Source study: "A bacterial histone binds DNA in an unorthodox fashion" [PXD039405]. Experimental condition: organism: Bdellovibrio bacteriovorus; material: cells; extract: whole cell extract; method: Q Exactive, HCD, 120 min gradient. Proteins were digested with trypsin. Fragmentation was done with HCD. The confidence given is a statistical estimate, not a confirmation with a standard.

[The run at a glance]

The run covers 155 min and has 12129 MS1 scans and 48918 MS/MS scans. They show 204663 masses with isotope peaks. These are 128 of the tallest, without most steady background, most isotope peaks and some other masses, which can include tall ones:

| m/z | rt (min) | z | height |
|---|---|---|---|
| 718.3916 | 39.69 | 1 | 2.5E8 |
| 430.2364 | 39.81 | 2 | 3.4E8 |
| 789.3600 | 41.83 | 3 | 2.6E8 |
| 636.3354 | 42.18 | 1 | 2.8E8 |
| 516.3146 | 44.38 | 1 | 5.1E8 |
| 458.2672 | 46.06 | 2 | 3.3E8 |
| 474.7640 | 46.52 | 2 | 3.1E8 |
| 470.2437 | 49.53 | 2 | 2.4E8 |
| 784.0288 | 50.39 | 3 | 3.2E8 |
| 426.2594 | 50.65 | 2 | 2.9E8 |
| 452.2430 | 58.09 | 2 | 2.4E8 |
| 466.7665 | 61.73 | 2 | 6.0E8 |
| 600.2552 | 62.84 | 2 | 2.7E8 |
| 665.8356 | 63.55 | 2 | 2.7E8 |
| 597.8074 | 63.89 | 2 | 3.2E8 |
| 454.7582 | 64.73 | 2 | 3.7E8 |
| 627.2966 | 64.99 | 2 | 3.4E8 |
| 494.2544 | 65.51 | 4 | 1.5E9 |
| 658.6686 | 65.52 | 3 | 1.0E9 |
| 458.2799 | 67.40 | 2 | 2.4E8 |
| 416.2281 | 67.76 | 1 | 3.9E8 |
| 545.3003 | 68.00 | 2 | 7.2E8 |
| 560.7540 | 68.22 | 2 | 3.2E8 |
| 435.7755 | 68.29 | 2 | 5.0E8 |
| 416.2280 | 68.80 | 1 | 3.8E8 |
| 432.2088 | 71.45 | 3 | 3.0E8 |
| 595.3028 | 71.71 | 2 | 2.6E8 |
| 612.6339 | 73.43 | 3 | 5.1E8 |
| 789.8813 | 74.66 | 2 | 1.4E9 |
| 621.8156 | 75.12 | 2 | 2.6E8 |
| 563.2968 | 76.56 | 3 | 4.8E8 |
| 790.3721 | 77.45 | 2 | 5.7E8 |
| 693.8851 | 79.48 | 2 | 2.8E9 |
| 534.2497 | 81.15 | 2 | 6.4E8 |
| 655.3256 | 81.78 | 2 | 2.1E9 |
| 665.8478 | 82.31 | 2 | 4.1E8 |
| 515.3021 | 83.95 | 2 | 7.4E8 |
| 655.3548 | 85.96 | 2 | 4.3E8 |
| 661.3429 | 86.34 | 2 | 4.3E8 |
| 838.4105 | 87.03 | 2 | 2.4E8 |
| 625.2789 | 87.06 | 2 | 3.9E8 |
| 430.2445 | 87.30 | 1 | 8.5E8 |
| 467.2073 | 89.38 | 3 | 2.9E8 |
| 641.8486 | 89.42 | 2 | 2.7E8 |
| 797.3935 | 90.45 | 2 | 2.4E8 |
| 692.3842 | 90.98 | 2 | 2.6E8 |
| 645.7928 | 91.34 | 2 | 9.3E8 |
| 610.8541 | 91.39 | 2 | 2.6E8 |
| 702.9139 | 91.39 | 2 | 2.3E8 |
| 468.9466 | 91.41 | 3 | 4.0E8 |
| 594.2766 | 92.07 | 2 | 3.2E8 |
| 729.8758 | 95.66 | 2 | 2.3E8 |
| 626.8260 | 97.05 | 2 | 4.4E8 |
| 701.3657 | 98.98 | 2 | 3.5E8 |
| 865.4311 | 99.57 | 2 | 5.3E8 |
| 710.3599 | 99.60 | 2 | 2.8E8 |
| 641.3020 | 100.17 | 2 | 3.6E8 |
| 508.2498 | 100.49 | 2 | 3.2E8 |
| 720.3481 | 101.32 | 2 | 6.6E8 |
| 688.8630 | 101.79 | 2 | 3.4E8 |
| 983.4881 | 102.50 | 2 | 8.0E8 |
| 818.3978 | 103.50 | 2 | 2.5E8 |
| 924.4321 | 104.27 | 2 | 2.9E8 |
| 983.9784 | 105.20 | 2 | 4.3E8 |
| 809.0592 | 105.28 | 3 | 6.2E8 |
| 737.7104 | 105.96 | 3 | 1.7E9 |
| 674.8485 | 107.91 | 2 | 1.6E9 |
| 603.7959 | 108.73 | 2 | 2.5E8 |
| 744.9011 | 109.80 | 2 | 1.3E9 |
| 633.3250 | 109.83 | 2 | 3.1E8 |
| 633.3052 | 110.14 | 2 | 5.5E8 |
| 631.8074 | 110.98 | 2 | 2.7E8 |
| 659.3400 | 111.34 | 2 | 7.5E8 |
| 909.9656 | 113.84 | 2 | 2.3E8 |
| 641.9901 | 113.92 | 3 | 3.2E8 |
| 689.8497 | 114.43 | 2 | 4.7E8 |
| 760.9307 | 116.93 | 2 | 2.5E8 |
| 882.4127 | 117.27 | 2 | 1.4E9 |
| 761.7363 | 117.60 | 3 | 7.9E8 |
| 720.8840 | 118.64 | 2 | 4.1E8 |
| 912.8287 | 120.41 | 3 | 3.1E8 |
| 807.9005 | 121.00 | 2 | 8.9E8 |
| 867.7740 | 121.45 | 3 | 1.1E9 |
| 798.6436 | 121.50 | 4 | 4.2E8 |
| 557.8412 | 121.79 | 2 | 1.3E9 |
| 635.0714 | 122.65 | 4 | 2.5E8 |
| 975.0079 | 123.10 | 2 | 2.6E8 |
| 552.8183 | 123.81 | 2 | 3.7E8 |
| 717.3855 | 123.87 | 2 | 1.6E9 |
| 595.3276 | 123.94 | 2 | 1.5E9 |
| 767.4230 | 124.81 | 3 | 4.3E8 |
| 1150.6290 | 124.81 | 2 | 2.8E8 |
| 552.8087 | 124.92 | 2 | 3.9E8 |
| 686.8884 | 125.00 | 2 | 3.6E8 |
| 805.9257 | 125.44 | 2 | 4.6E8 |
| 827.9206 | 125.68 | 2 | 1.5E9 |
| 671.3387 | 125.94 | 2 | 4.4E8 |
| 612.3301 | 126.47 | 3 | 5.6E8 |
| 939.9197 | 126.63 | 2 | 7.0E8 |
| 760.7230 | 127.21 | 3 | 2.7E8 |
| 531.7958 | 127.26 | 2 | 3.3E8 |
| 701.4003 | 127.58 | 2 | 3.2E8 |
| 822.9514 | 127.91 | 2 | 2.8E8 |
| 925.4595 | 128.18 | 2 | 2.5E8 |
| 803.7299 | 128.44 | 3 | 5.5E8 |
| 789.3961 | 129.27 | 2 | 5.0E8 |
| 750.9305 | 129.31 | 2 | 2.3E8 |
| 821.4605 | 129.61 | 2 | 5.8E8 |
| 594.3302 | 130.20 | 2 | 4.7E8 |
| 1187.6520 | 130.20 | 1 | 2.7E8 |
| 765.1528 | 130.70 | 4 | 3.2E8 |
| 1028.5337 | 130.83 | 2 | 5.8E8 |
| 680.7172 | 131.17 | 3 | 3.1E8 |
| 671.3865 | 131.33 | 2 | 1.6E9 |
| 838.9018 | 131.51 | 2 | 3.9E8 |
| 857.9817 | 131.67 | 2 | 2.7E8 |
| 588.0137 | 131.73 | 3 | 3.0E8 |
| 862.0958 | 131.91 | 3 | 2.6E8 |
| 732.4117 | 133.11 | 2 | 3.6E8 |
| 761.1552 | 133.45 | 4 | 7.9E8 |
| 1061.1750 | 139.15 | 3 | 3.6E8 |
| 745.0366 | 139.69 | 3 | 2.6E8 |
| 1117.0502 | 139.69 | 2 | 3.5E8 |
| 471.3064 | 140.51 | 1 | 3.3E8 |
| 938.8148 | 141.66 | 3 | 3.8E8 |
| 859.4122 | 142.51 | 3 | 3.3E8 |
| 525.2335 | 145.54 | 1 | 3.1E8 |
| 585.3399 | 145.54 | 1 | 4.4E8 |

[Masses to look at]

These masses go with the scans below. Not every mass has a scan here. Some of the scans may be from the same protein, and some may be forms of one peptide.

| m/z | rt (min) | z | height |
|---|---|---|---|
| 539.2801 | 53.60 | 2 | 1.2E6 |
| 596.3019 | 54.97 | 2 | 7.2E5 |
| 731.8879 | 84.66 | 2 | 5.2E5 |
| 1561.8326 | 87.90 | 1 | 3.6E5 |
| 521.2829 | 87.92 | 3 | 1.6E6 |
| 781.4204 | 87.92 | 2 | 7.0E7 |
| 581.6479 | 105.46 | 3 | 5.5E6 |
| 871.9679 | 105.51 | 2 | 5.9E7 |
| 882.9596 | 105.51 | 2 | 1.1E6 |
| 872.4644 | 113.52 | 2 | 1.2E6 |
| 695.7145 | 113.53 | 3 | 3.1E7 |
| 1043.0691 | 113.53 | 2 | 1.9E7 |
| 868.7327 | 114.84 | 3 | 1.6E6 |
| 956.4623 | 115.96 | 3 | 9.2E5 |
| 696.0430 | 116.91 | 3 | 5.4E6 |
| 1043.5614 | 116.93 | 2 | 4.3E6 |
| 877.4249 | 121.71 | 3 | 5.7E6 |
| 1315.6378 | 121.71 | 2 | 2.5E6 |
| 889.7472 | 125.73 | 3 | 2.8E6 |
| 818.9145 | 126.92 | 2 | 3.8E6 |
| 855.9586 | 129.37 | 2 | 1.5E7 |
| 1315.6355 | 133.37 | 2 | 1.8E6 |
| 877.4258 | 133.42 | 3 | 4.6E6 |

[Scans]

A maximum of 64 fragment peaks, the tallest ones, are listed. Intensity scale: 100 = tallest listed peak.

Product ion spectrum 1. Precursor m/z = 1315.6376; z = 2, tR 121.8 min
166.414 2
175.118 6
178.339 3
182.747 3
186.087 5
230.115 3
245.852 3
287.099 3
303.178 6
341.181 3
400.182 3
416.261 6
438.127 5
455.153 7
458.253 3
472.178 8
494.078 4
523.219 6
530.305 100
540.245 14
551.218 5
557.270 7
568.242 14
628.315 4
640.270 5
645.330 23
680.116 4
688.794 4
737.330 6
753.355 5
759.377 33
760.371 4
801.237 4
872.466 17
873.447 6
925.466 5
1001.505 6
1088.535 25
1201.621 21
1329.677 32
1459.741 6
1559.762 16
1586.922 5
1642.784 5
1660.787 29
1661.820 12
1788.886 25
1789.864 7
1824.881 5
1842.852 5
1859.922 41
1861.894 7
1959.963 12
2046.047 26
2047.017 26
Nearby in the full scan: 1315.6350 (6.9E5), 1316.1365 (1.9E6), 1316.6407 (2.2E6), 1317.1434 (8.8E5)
Proposed peptide: NANDGISVAQTTEGALSEINN(+0.98)NLQR
Est. probability: 85%
Close rivals: NANDGISVAQTTEGALSEINNN(+0.98)LQR - 15%
The peaks do not settle the modification site.
Peak labels for the leading candidate:
175.118,y1
186.087,b2
230.115,int QT
287.099,int NDG
303.178,y2
400.182,int NDGI
416.261,y3
455.153,b5-NH3
472.178,b5
530.305,y4
568.242,b6-NH3
628.315,y5-NH3
645.330,y5
753.355,b8-H2O
759.377,y6
872.466,y7
1001.505,y8
1088.535,y9
1201.621,y10
1329.677,y12
1559.762,y14
1642.784,y15-H2O
1660.787,y15
1788.886,y16
1842.852,y17-NH3
1859.922,y17
2046.047,y19

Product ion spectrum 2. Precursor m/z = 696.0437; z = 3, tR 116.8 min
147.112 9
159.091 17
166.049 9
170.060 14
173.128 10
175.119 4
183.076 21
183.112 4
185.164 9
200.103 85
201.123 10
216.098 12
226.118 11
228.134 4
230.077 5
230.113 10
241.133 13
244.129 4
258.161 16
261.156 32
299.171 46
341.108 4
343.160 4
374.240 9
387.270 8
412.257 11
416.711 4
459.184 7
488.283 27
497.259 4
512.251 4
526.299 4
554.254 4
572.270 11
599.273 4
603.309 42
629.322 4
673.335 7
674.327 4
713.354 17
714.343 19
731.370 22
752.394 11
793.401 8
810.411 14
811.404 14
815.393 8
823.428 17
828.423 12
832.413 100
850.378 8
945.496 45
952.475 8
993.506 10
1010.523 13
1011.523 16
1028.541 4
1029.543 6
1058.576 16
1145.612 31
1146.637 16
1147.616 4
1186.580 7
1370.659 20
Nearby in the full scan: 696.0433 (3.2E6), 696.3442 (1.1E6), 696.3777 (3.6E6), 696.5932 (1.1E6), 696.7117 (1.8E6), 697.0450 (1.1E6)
Proposed peptide: AQVINTNSLSLITQN(+0.98)NINK
Est. probability: 95%
Peak labels:
147.112,y1
173.128,int SL-CO
183.076,b2-NH3
183.112,int SL-H2O
200.103,b2
201.123,int SL
216.098,int NT
228.134,int QV
230.077,int N(+0.98)N
230.113,int TQ
244.129,y2-NH3
261.156,y2
299.171,b3
343.160,int N(+0.98)NI
374.240,y3
412.257,b4
416.711,y7 2+
459.184,int TQN(+0.98)N
488.283,y4
526.299,b5
603.309,y5
714.343,y6-NH3
731.370,y6
810.411,b8-H2O
811.404,b8-NH3
815.393,y7-NH3
828.423,b8
832.413,y7
945.496,y8
1010.523,b10-H2O
1011.523,b10-NH3
1028.541,b10
1058.576,y9
1145.612,y10

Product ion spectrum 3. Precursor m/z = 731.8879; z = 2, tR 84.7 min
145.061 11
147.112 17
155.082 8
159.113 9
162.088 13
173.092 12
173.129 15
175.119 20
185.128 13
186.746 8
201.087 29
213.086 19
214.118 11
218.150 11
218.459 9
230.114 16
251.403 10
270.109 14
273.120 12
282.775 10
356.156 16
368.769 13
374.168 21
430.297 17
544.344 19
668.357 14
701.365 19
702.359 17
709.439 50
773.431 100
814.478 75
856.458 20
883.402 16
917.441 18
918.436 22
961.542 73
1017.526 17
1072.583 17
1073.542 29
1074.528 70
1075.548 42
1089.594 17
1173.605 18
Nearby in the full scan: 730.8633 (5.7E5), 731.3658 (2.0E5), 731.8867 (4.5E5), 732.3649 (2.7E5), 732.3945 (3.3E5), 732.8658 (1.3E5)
Proposed peptide: SGQTQFNGVNVLAK
Est. probability: 99%
Peak labels:
145.061,b2
147.112,y1
218.150,y2
273.120,b3
356.156,b4-H2O
374.168,b4
430.297,y4
544.344,y5
814.478,y8
961.542,y9
1072.583,y10-NH3
1089.594,y10
1173.605,y11-NH3

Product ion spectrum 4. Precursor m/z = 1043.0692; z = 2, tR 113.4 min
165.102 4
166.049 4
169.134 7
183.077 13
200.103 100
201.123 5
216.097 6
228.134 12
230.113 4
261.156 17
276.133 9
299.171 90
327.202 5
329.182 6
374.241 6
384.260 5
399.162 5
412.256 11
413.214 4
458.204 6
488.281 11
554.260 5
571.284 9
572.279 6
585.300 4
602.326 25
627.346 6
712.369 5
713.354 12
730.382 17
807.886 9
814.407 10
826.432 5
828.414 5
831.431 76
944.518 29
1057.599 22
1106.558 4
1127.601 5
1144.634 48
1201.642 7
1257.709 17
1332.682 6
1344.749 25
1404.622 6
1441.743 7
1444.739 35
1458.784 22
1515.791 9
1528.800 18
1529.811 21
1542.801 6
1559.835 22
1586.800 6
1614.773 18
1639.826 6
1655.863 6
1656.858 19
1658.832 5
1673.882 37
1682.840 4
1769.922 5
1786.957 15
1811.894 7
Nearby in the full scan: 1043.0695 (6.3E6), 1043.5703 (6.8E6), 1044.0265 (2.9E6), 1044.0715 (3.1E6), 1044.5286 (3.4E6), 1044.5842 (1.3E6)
Relative to scan 2, the neutral mass is about 0.99 Da lighter. Recurring here: that scan's b2, b3, b4, b8, y2, y3 and y4. Shifted by that mass: that scan's y5 to 602.326, y6 to 730.382, y7 to 831.431, y8 to 944.518, y9 to 1057.599.
Proposed peptide: AQVINTNSLSLITQNNINK
Est. probability: 99%
Peak labels:
183.077,b2-NH3
200.103,b2
201.123,int SL
216.097,int NT
228.134,int QV
230.113,int TQ
261.156,y2
299.171,b3
327.202,int VIN
329.182,int INT
374.241,y3
384.260,a4
412.256,b4
488.281,y4
585.300,y5-NH3
602.326,y5
627.346,b6
713.354,y6-NH3
730.382,y6
814.407,y7-NH3
828.414,b8
831.431,y7
944.518,y8
1057.599,y9
1127.601,y10-NH3
1144.634,y10
1257.709,y11
1344.749,y12
1458.784,y13
1542.801,y14-NH3
1559.835,y14
1655.863,y15-H2O
1656.858,y15-NH3
1673.882,y15
1769.922,y16-NH3
1786.957,y16

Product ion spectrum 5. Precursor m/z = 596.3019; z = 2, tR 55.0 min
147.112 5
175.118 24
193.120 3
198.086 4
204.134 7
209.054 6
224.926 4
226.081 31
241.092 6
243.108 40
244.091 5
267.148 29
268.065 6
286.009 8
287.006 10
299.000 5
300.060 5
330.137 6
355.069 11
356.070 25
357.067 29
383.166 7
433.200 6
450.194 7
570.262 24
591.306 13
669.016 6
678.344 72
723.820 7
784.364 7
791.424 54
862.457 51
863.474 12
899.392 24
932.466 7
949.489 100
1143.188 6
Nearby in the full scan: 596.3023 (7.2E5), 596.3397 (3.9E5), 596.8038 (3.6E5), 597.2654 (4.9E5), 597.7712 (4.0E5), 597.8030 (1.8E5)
Proposed peptide: NQSALSSSIER
Est. probability: 99%
Peak labels:
175.118,y1
226.081,b2-NH3
243.108,b2
330.137,b3
383.166,b4-H2O
591.306,y5
678.344,y6
791.424,y7
862.457,y8
932.466,y9-NH3
949.489,y9

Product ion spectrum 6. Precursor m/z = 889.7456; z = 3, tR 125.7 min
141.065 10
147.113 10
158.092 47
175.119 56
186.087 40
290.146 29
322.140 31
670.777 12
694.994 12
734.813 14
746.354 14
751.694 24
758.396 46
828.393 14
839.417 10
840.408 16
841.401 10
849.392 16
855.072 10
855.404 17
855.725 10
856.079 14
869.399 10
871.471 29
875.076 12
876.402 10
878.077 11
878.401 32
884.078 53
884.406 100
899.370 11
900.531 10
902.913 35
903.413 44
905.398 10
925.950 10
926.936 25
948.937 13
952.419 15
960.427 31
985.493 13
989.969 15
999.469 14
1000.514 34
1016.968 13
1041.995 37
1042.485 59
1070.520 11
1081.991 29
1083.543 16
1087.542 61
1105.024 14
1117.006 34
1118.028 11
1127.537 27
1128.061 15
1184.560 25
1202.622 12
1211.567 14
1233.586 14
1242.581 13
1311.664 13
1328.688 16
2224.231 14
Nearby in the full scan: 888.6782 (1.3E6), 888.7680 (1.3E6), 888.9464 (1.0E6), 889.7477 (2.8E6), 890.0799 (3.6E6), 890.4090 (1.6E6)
Proposed peptide: NANDGISVAQTTEGALSEINNNLQR, carrying a calcium ion in place of two protons (+37.947 Da) at an undetermined site
Est. probability: 40%
Peak labels:
158.092,a2
175.119,y1
186.087,b2
758.396,y6
849.392,y15 2+
871.471,y7
884.078,parent-NH3 3+
884.406,parent-NH3 3+ isotope
948.937,y17 2+
989.969,y18-NH3 2+
1000.514,y8
1041.995,y19 2+
1070.520,y9-NH3
1087.542,y9
1118.028,y21-H2O 2+
1184.560,y22 2+
1311.664,y12-NH3
1328.688,y12

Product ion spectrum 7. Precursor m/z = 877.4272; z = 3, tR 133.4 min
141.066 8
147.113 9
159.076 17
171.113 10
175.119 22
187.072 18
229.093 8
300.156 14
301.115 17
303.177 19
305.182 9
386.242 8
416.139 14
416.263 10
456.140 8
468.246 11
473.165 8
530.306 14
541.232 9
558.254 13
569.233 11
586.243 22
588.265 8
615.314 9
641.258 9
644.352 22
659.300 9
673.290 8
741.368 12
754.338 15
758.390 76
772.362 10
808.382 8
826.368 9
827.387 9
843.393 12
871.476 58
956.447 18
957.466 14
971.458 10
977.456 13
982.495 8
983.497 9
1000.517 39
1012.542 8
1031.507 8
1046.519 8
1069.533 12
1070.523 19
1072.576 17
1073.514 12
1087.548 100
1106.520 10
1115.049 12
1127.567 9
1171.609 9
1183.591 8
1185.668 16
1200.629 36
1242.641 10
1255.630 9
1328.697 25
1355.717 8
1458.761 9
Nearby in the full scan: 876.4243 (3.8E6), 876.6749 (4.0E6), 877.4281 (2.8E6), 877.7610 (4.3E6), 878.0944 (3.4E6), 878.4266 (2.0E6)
The same neutral mass as scan 1, at another charge, but 12 min later. A modification may sit on another residue here, which would move the fragments between the two sites. The peaks in common include that scan's y1, y2, y3 and y4.
Proposed peptide: N(+0.98)ANDGISVAQTTEGALSEINNNLQR
Est. probability: 90%
Close rivals: NAN(+0.98)DGISVAQTTEGALSEINNNLQR - 5%
The peaks do not settle the modification site.
Peak labels for the leading candidate:
159.076,a2
171.113,int GI
175.119,y1
187.072,b2
229.093,int NN
301.115,b3
303.177,y2
416.139,b4
416.263,y3
456.140,b5-NH3
473.165,b5
530.306,y4
558.254,a6
586.243,b6
644.352,y5
673.290,b7
741.368,y6-NH3
754.338,b8-H2O
758.390,y6
772.362,b8
826.368,b9-NH3
843.393,b9
871.476,y7
971.458,b10
982.495,y8-H2O
983.497,y8-NH3
1000.517,y8
1069.533,y9-H2O
1070.523,y9-NH3
1087.548,y9
1183.591,y10-NH3
1200.629,y10
1328.697,y12

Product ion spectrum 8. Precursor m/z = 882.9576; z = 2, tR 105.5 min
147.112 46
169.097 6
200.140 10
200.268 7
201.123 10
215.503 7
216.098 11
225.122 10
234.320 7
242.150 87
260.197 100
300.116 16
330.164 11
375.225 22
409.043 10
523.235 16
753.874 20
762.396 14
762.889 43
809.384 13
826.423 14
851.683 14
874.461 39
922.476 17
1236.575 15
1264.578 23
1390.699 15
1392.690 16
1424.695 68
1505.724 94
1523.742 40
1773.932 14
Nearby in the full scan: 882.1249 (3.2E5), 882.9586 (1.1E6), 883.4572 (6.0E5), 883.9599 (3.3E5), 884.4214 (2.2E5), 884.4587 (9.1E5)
Proposed peptide: IQVGANDNQTITIDLK and a sodium ion in place of a proton (+21.982 Da), position not fixed by the fragments
Est. probability: 40%
Peak labels:
147.112,y1
225.122,b2-NH3
242.150,b2
260.197,y2
375.225,y3
753.874,y14-NH3 2+
762.396,y14 2+
826.423,y15 2+
874.461,parent-NH3 2+
1390.699,b13
1424.695,y13
1505.724,b14
1523.742,y14

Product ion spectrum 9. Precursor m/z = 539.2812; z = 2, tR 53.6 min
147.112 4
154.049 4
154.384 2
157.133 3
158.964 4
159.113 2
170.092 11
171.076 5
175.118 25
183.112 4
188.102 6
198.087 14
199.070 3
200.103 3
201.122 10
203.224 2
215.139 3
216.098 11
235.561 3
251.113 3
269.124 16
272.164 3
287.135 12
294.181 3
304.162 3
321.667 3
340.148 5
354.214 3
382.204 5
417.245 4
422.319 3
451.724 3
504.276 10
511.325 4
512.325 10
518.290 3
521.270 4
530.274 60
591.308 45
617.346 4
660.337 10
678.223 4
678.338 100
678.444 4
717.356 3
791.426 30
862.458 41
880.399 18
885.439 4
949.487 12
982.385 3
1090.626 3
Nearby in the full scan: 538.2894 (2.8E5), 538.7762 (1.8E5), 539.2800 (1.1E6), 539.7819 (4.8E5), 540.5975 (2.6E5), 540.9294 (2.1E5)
Against scan 5, the neutral mass is about 114.04 Da lighter. Shared peaks include that scan's y1, y5, y6, y7, y8 and y9. Moved by the same mass: that scan's b3 to 216.098 (b2 here).
Proposed peptide: QSALSSSIER
Est. probability: 99%
Peak labels:
175.118,y1
183.112,int LS-H2O
188.102,a2
198.087,b2-H2O
199.070,b2-NH3
201.122,int LS
216.098,b2
269.124,b3-H2O
287.135,b3
304.162,y2
382.204,b4-H2O
417.245,y3
504.276,y4
530.274,parent-H2O 2+
591.308,y5
660.337,y6-H2O
678.338,y6
791.426,y7
862.458,y8
885.439,b9-H2O
949.487,y9

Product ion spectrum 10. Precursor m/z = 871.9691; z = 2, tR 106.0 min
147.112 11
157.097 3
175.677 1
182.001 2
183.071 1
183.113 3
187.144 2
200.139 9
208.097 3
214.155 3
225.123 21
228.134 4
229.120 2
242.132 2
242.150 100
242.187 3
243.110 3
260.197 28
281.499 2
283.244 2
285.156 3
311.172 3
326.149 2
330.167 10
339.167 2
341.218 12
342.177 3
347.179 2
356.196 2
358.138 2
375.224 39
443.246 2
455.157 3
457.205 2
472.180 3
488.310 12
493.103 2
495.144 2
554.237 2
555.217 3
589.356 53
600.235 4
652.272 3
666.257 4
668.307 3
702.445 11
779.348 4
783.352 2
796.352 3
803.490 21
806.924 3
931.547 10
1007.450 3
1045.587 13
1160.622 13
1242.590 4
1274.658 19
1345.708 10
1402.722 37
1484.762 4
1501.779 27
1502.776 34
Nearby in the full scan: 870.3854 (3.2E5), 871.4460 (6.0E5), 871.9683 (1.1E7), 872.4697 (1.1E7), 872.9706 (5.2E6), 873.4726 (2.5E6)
Proposed peptide: IQVGANDNQTITIDLK
Est. probability: 99%
Peak labels:
147.112,y1
157.097,int VG
200.139,int QV-CO
214.155,a2
225.123,b2-NH3
228.134,int QV
229.120,int ID
242.150,b2
242.187,y2-H2O
243.110,int NQ
260.197,y2
285.156,int QVG
330.167,int TID
341.218,b3
342.177,int VGAN
356.196,int QVGA
358.138,int DNQ
375.224,y3
472.180,int NDNQ
488.310,y4
589.356,y5
702.445,y6
803.490,y7
806.924,y15-NH3 2+
931.547,y8
1045.587,y9
1160.622,y10
1274.658,y11
1345.708,y12
1402.722,y13
1484.762,y14-NH3
1501.779,y14
1502.776,y14 isotope

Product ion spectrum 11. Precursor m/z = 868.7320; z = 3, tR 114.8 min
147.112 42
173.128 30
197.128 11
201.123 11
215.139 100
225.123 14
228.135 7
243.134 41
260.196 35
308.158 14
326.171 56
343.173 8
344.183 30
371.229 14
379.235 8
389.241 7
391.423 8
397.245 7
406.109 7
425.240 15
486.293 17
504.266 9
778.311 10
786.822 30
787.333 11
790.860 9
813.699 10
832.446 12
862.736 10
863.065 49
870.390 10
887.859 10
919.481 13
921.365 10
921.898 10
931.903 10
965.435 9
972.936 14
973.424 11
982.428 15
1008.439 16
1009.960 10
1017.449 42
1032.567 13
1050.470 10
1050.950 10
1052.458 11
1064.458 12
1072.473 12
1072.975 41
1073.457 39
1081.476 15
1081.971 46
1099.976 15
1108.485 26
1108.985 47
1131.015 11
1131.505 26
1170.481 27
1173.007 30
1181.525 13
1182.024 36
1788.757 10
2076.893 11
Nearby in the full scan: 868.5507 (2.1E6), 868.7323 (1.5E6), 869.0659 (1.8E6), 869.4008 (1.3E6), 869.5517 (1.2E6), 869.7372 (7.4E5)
Proposed peptide: ELTVQATTGTNSESDLSSIQDEIK, carrying a calcium ion in place of two protons (+37.947 Da) at an undetermined site
Est. probability: 40%
Peak labels:
147.112,y1
173.128,int TV-CO
201.123,int TV
215.139,a2
225.123,b2-H2O
228.135,int VQ
243.134,b2
260.196,y2
308.158,y5-NH3 2+
326.171,b3-H2O
344.183,b3
371.229,y3-H2O
389.241,y3
425.240,b4-H2O
504.266,y4
832.446,y7
862.736,parent-H2O 3+
863.065,parent-NH3 3+
919.481,y8
972.936,y18-H2O 2+
973.424,y18-NH3 2+
1008.439,y19-H2O 2+
1017.449,y19 2+
1032.567,y9
1072.473,y20-H2O 2+
1072.975,y20-NH3 2+
1081.476,y20 2+
1131.015,y21 2+
1173.007,y22-NH3 2+
1181.525,y22 2+
1182.024,y22 2+ isotope

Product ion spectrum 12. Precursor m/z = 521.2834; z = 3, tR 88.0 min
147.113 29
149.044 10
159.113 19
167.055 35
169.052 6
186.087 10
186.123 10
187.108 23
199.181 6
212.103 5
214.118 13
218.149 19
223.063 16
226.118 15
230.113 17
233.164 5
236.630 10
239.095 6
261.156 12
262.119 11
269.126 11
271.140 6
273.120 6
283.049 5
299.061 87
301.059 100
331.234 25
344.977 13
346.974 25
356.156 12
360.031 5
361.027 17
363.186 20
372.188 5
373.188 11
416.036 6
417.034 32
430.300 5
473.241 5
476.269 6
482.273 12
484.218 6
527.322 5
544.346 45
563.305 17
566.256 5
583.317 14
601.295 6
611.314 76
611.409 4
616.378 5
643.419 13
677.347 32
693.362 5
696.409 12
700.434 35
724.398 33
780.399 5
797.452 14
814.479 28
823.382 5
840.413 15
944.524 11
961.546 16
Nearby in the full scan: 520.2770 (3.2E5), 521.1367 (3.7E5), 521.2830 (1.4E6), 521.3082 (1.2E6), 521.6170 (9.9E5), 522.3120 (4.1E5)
Compared with scan 3, the neutral mass is about 99.07 Da heavier. Shared peaks include scan 3's y1, y2, y4, y5, y8 and y9. Shifted by that mass: scan 3's b3 to 372.188 (b4 here), b4 to 473.241 (b5 here).
Proposed peptide: VSGQTQFNGVNVLAK
Est. probability: 99%
Peak labels:
147.113,y1
159.113,a2
187.108,b2
218.149,y2
226.118,b3-H2O
271.140,int NGV
273.120,int SGQ
331.234,y3
372.188,b4
430.300,y4
473.241,b5
527.322,y5-NH3
544.346,y5
601.295,b6
643.419,y6
700.434,y7
797.452,y8-NH3
814.479,y8
944.524,y9-NH3
961.546,y9
Probable second peptide in the scan: DRPLEIYNSLSEK, charge 3, m/z 521.94; its peaks: y3 363.186, y4 476.269, b4 482.273, y5 563.305, b5 611.314, y6 677.347, b6 724.398, y7 840.413

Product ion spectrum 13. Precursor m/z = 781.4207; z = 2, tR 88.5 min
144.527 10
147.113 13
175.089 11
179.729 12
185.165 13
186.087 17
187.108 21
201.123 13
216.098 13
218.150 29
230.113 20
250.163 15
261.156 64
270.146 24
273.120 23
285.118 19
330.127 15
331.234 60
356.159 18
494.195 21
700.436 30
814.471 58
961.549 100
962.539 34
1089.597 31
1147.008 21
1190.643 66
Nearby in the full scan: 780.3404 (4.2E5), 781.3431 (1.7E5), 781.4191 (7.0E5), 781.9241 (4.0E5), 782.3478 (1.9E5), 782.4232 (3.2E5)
Same neutral mass as scan 12, at another charge and at about the same time. The peaks in common include scan 12's b2, y1, y2, y3, y7, y8 and y9.
Proposed peptide: VSGQTQFNGVNVLAK
Est. probability: 99%
Peak labels:
147.113,y1
186.087,int GQ
187.108,b2
201.123,y2-NH3
218.150,y2
230.113,int QT
273.120,int SGQ
331.234,y3
700.436,y7
814.471,y8
961.549,y9
1089.597,y10
1190.643,y11

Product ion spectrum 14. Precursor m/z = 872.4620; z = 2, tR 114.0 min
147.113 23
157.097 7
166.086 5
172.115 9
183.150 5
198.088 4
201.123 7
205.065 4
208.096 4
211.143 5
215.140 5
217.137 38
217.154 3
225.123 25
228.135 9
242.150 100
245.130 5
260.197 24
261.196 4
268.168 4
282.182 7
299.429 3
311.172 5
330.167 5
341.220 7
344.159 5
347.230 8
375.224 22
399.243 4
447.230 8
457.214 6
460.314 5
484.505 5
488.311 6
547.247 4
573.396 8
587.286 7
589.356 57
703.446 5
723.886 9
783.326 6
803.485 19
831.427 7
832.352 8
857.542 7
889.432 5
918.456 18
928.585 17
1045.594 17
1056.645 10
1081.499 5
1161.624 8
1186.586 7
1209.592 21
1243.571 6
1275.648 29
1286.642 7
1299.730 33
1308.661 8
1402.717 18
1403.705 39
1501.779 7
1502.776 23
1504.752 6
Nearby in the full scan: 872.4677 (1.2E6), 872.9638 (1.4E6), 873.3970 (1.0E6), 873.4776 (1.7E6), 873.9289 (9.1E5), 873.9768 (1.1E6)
Relative to scan 10, the neutral mass is about 0.99 Da heavier. The peaks in common include that scan's b3, y1, y2, y3, y4, y5, y7 and y9. Shifted by that mass: scan 10's y11 to 1275.648, y13 to 1403.705, y14 to 1502.776.
Proposed peptide: IQVGAN(+0.98)DNQTITIDLK
Est. probability: 95%
Peak labels:
147.113,y1
157.097,int VG
215.140,int TI
225.123,b2-NH3
228.135,int QV
242.150,b2
260.197,y2
330.167,int TID
341.220,b3
344.159,int NQT
375.224,y3
488.311,y4
589.356,y5
803.485,y7
1045.594,y9
1275.648,y11
1403.705,y13
1502.776,y14

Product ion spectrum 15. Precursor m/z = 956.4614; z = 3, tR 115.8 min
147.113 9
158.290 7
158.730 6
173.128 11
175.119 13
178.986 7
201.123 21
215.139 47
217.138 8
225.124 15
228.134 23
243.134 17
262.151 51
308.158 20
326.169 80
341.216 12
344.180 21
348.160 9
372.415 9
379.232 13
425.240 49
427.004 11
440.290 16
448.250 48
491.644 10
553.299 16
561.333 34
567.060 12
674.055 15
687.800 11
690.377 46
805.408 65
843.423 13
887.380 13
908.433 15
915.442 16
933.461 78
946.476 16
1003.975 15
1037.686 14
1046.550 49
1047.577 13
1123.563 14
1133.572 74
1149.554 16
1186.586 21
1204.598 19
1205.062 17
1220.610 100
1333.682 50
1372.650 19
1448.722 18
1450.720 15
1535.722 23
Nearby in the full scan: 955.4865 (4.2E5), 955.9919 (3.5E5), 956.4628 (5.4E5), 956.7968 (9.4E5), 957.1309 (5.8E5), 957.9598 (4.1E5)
Proposed peptide: ELTVQATTGTNSESDLSSIQDEIK(+58.01)SR
Est. probability: 75%
Peak labels:
173.128,int TV-CO
175.119,y1
201.123,int TV
215.139,a2
225.124,b2-H2O
228.134,int VQ
243.134,b2
262.151,y2
326.169,b3-H2O
344.180,b3
425.240,b4-H2O
448.250,y3
553.299,b5-H2O
561.333,y4
690.377,y5
805.408,y6
915.442,y7-H2O
933.461,y7
1046.550,y8
1133.572,y9
1220.610,y10
1333.682,y11
1448.722,y12

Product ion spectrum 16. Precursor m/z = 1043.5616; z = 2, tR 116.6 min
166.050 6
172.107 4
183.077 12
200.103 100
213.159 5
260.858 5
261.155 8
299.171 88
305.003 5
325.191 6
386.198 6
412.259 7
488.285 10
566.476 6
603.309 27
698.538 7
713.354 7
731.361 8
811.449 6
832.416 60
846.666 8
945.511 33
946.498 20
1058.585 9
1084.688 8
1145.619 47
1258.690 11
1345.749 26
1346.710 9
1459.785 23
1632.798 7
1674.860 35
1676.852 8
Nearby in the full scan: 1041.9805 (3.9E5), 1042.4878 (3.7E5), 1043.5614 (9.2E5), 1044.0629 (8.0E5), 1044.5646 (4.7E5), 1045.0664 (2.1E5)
Same neutral mass as scan 2, in a different charge state and at about the same time. The peaks in common include scan 2's y2, y4, y5, y6, y7, y8, y9 and y10.
Proposed peptide: AQVINTNSLSLITQN(+0.98)NINK
Est. probability: 90%
Close rivals: AQVINTNSLSLITQNN(+0.98)INK - 5%
The peaks do not settle the modification site.
Peak labels for the leading candidate:
172.107,a2
183.077,b2-NH3
200.103,b2
213.159,int VI
261.155,y2
299.171,b3
412.259,b4
488.285,y4
603.309,y5
731.361,y6
832.416,y7
945.511,y8
1058.585,y9
1145.619,y10
1258.690,y11
1345.749,y12
1459.785,y13
1674.860,y15

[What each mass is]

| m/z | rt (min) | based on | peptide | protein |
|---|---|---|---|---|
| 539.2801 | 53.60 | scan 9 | QSALSSSIER | fliC |
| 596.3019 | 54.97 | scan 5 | NQSALSSSIER | fliC |
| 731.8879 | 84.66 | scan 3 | SGQTQFNGVNVLAK | fliC |
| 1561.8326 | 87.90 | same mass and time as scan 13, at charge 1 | VSGQTQFNGVNVLAK | fliC |
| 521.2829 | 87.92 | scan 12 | VSGQTQFNGVNVLAK | fliC |
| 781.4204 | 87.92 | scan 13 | VSGQTQFNGVNVLAK | fliC |
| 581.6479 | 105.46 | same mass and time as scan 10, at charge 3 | IQVGANDNQTITIDLK | fliC |
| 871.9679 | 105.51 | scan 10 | IQVGANDNQTITIDLK | fliC |
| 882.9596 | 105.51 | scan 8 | IQVGANDNQTITIDLK, carrying a sodium ion in place of a proton (+21.982 Da) at an undetermined site (only a guess) | fliC, if the peptide is right |
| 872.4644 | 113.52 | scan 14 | IQVGAN(+0.98)DNQTITIDLK | fliC |
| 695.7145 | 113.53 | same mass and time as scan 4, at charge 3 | AQVINTNSLSLITQNNINK | fliC |
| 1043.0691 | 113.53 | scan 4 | AQVINTNSLSLITQNNINK | fliC |
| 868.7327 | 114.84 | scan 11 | ELTVQATTGTNSESDLSSIQDEIK plus a calcium ion in place of two protons (+37.947 Da), site not determined (only a guess) | fliC, if the peptide is right |
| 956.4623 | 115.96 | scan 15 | ELTVQATTGTNSESDLSSIQDEIK(+58.01)SR (uncertain) | fliC, if the peptide is right |
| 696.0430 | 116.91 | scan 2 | AQVINTNSLSLITQN(+0.98)NINK | fliC |
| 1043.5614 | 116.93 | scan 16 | AQVINTNSLSLITQN(+0.98)NINK (site uncertain) | fliC |
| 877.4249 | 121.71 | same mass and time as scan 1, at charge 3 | NANDGISVAQTTEGALSEINN(+0.98)NLQR (site uncertain) | fliC |
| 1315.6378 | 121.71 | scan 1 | NANDGISVAQTTEGALSEINN(+0.98)NLQR (site uncertain) | fliC |
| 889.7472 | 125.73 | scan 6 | NANDGISVAQTTEGALSEINNNLQR plus a calcium ion in place of two protons (+37.947 Da), site not determined (only a guess) | fliC, if the peptide is right |
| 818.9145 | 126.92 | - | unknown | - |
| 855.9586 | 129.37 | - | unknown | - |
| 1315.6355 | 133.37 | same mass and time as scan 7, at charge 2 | N(+0.98)ANDGISVAQTTEGALSEINNNLQR (site uncertain) | fliC |
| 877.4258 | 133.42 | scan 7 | N(+0.98)ANDGISVAQTTEGALSEINNNLQR (site uncertain) | fliC |

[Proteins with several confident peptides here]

- Scans 1, 2, 3, 4, 5, 7, 9, 10, 12, 13, 14 and 16: 7 peptides of Flagellin (fliC, P04949, Escherichia coli). These scans cover residues 2-31, 67-91, 126-140 and 146-161 of its 498 residues. Scans 6, 8, 11 and 15 may belong here too.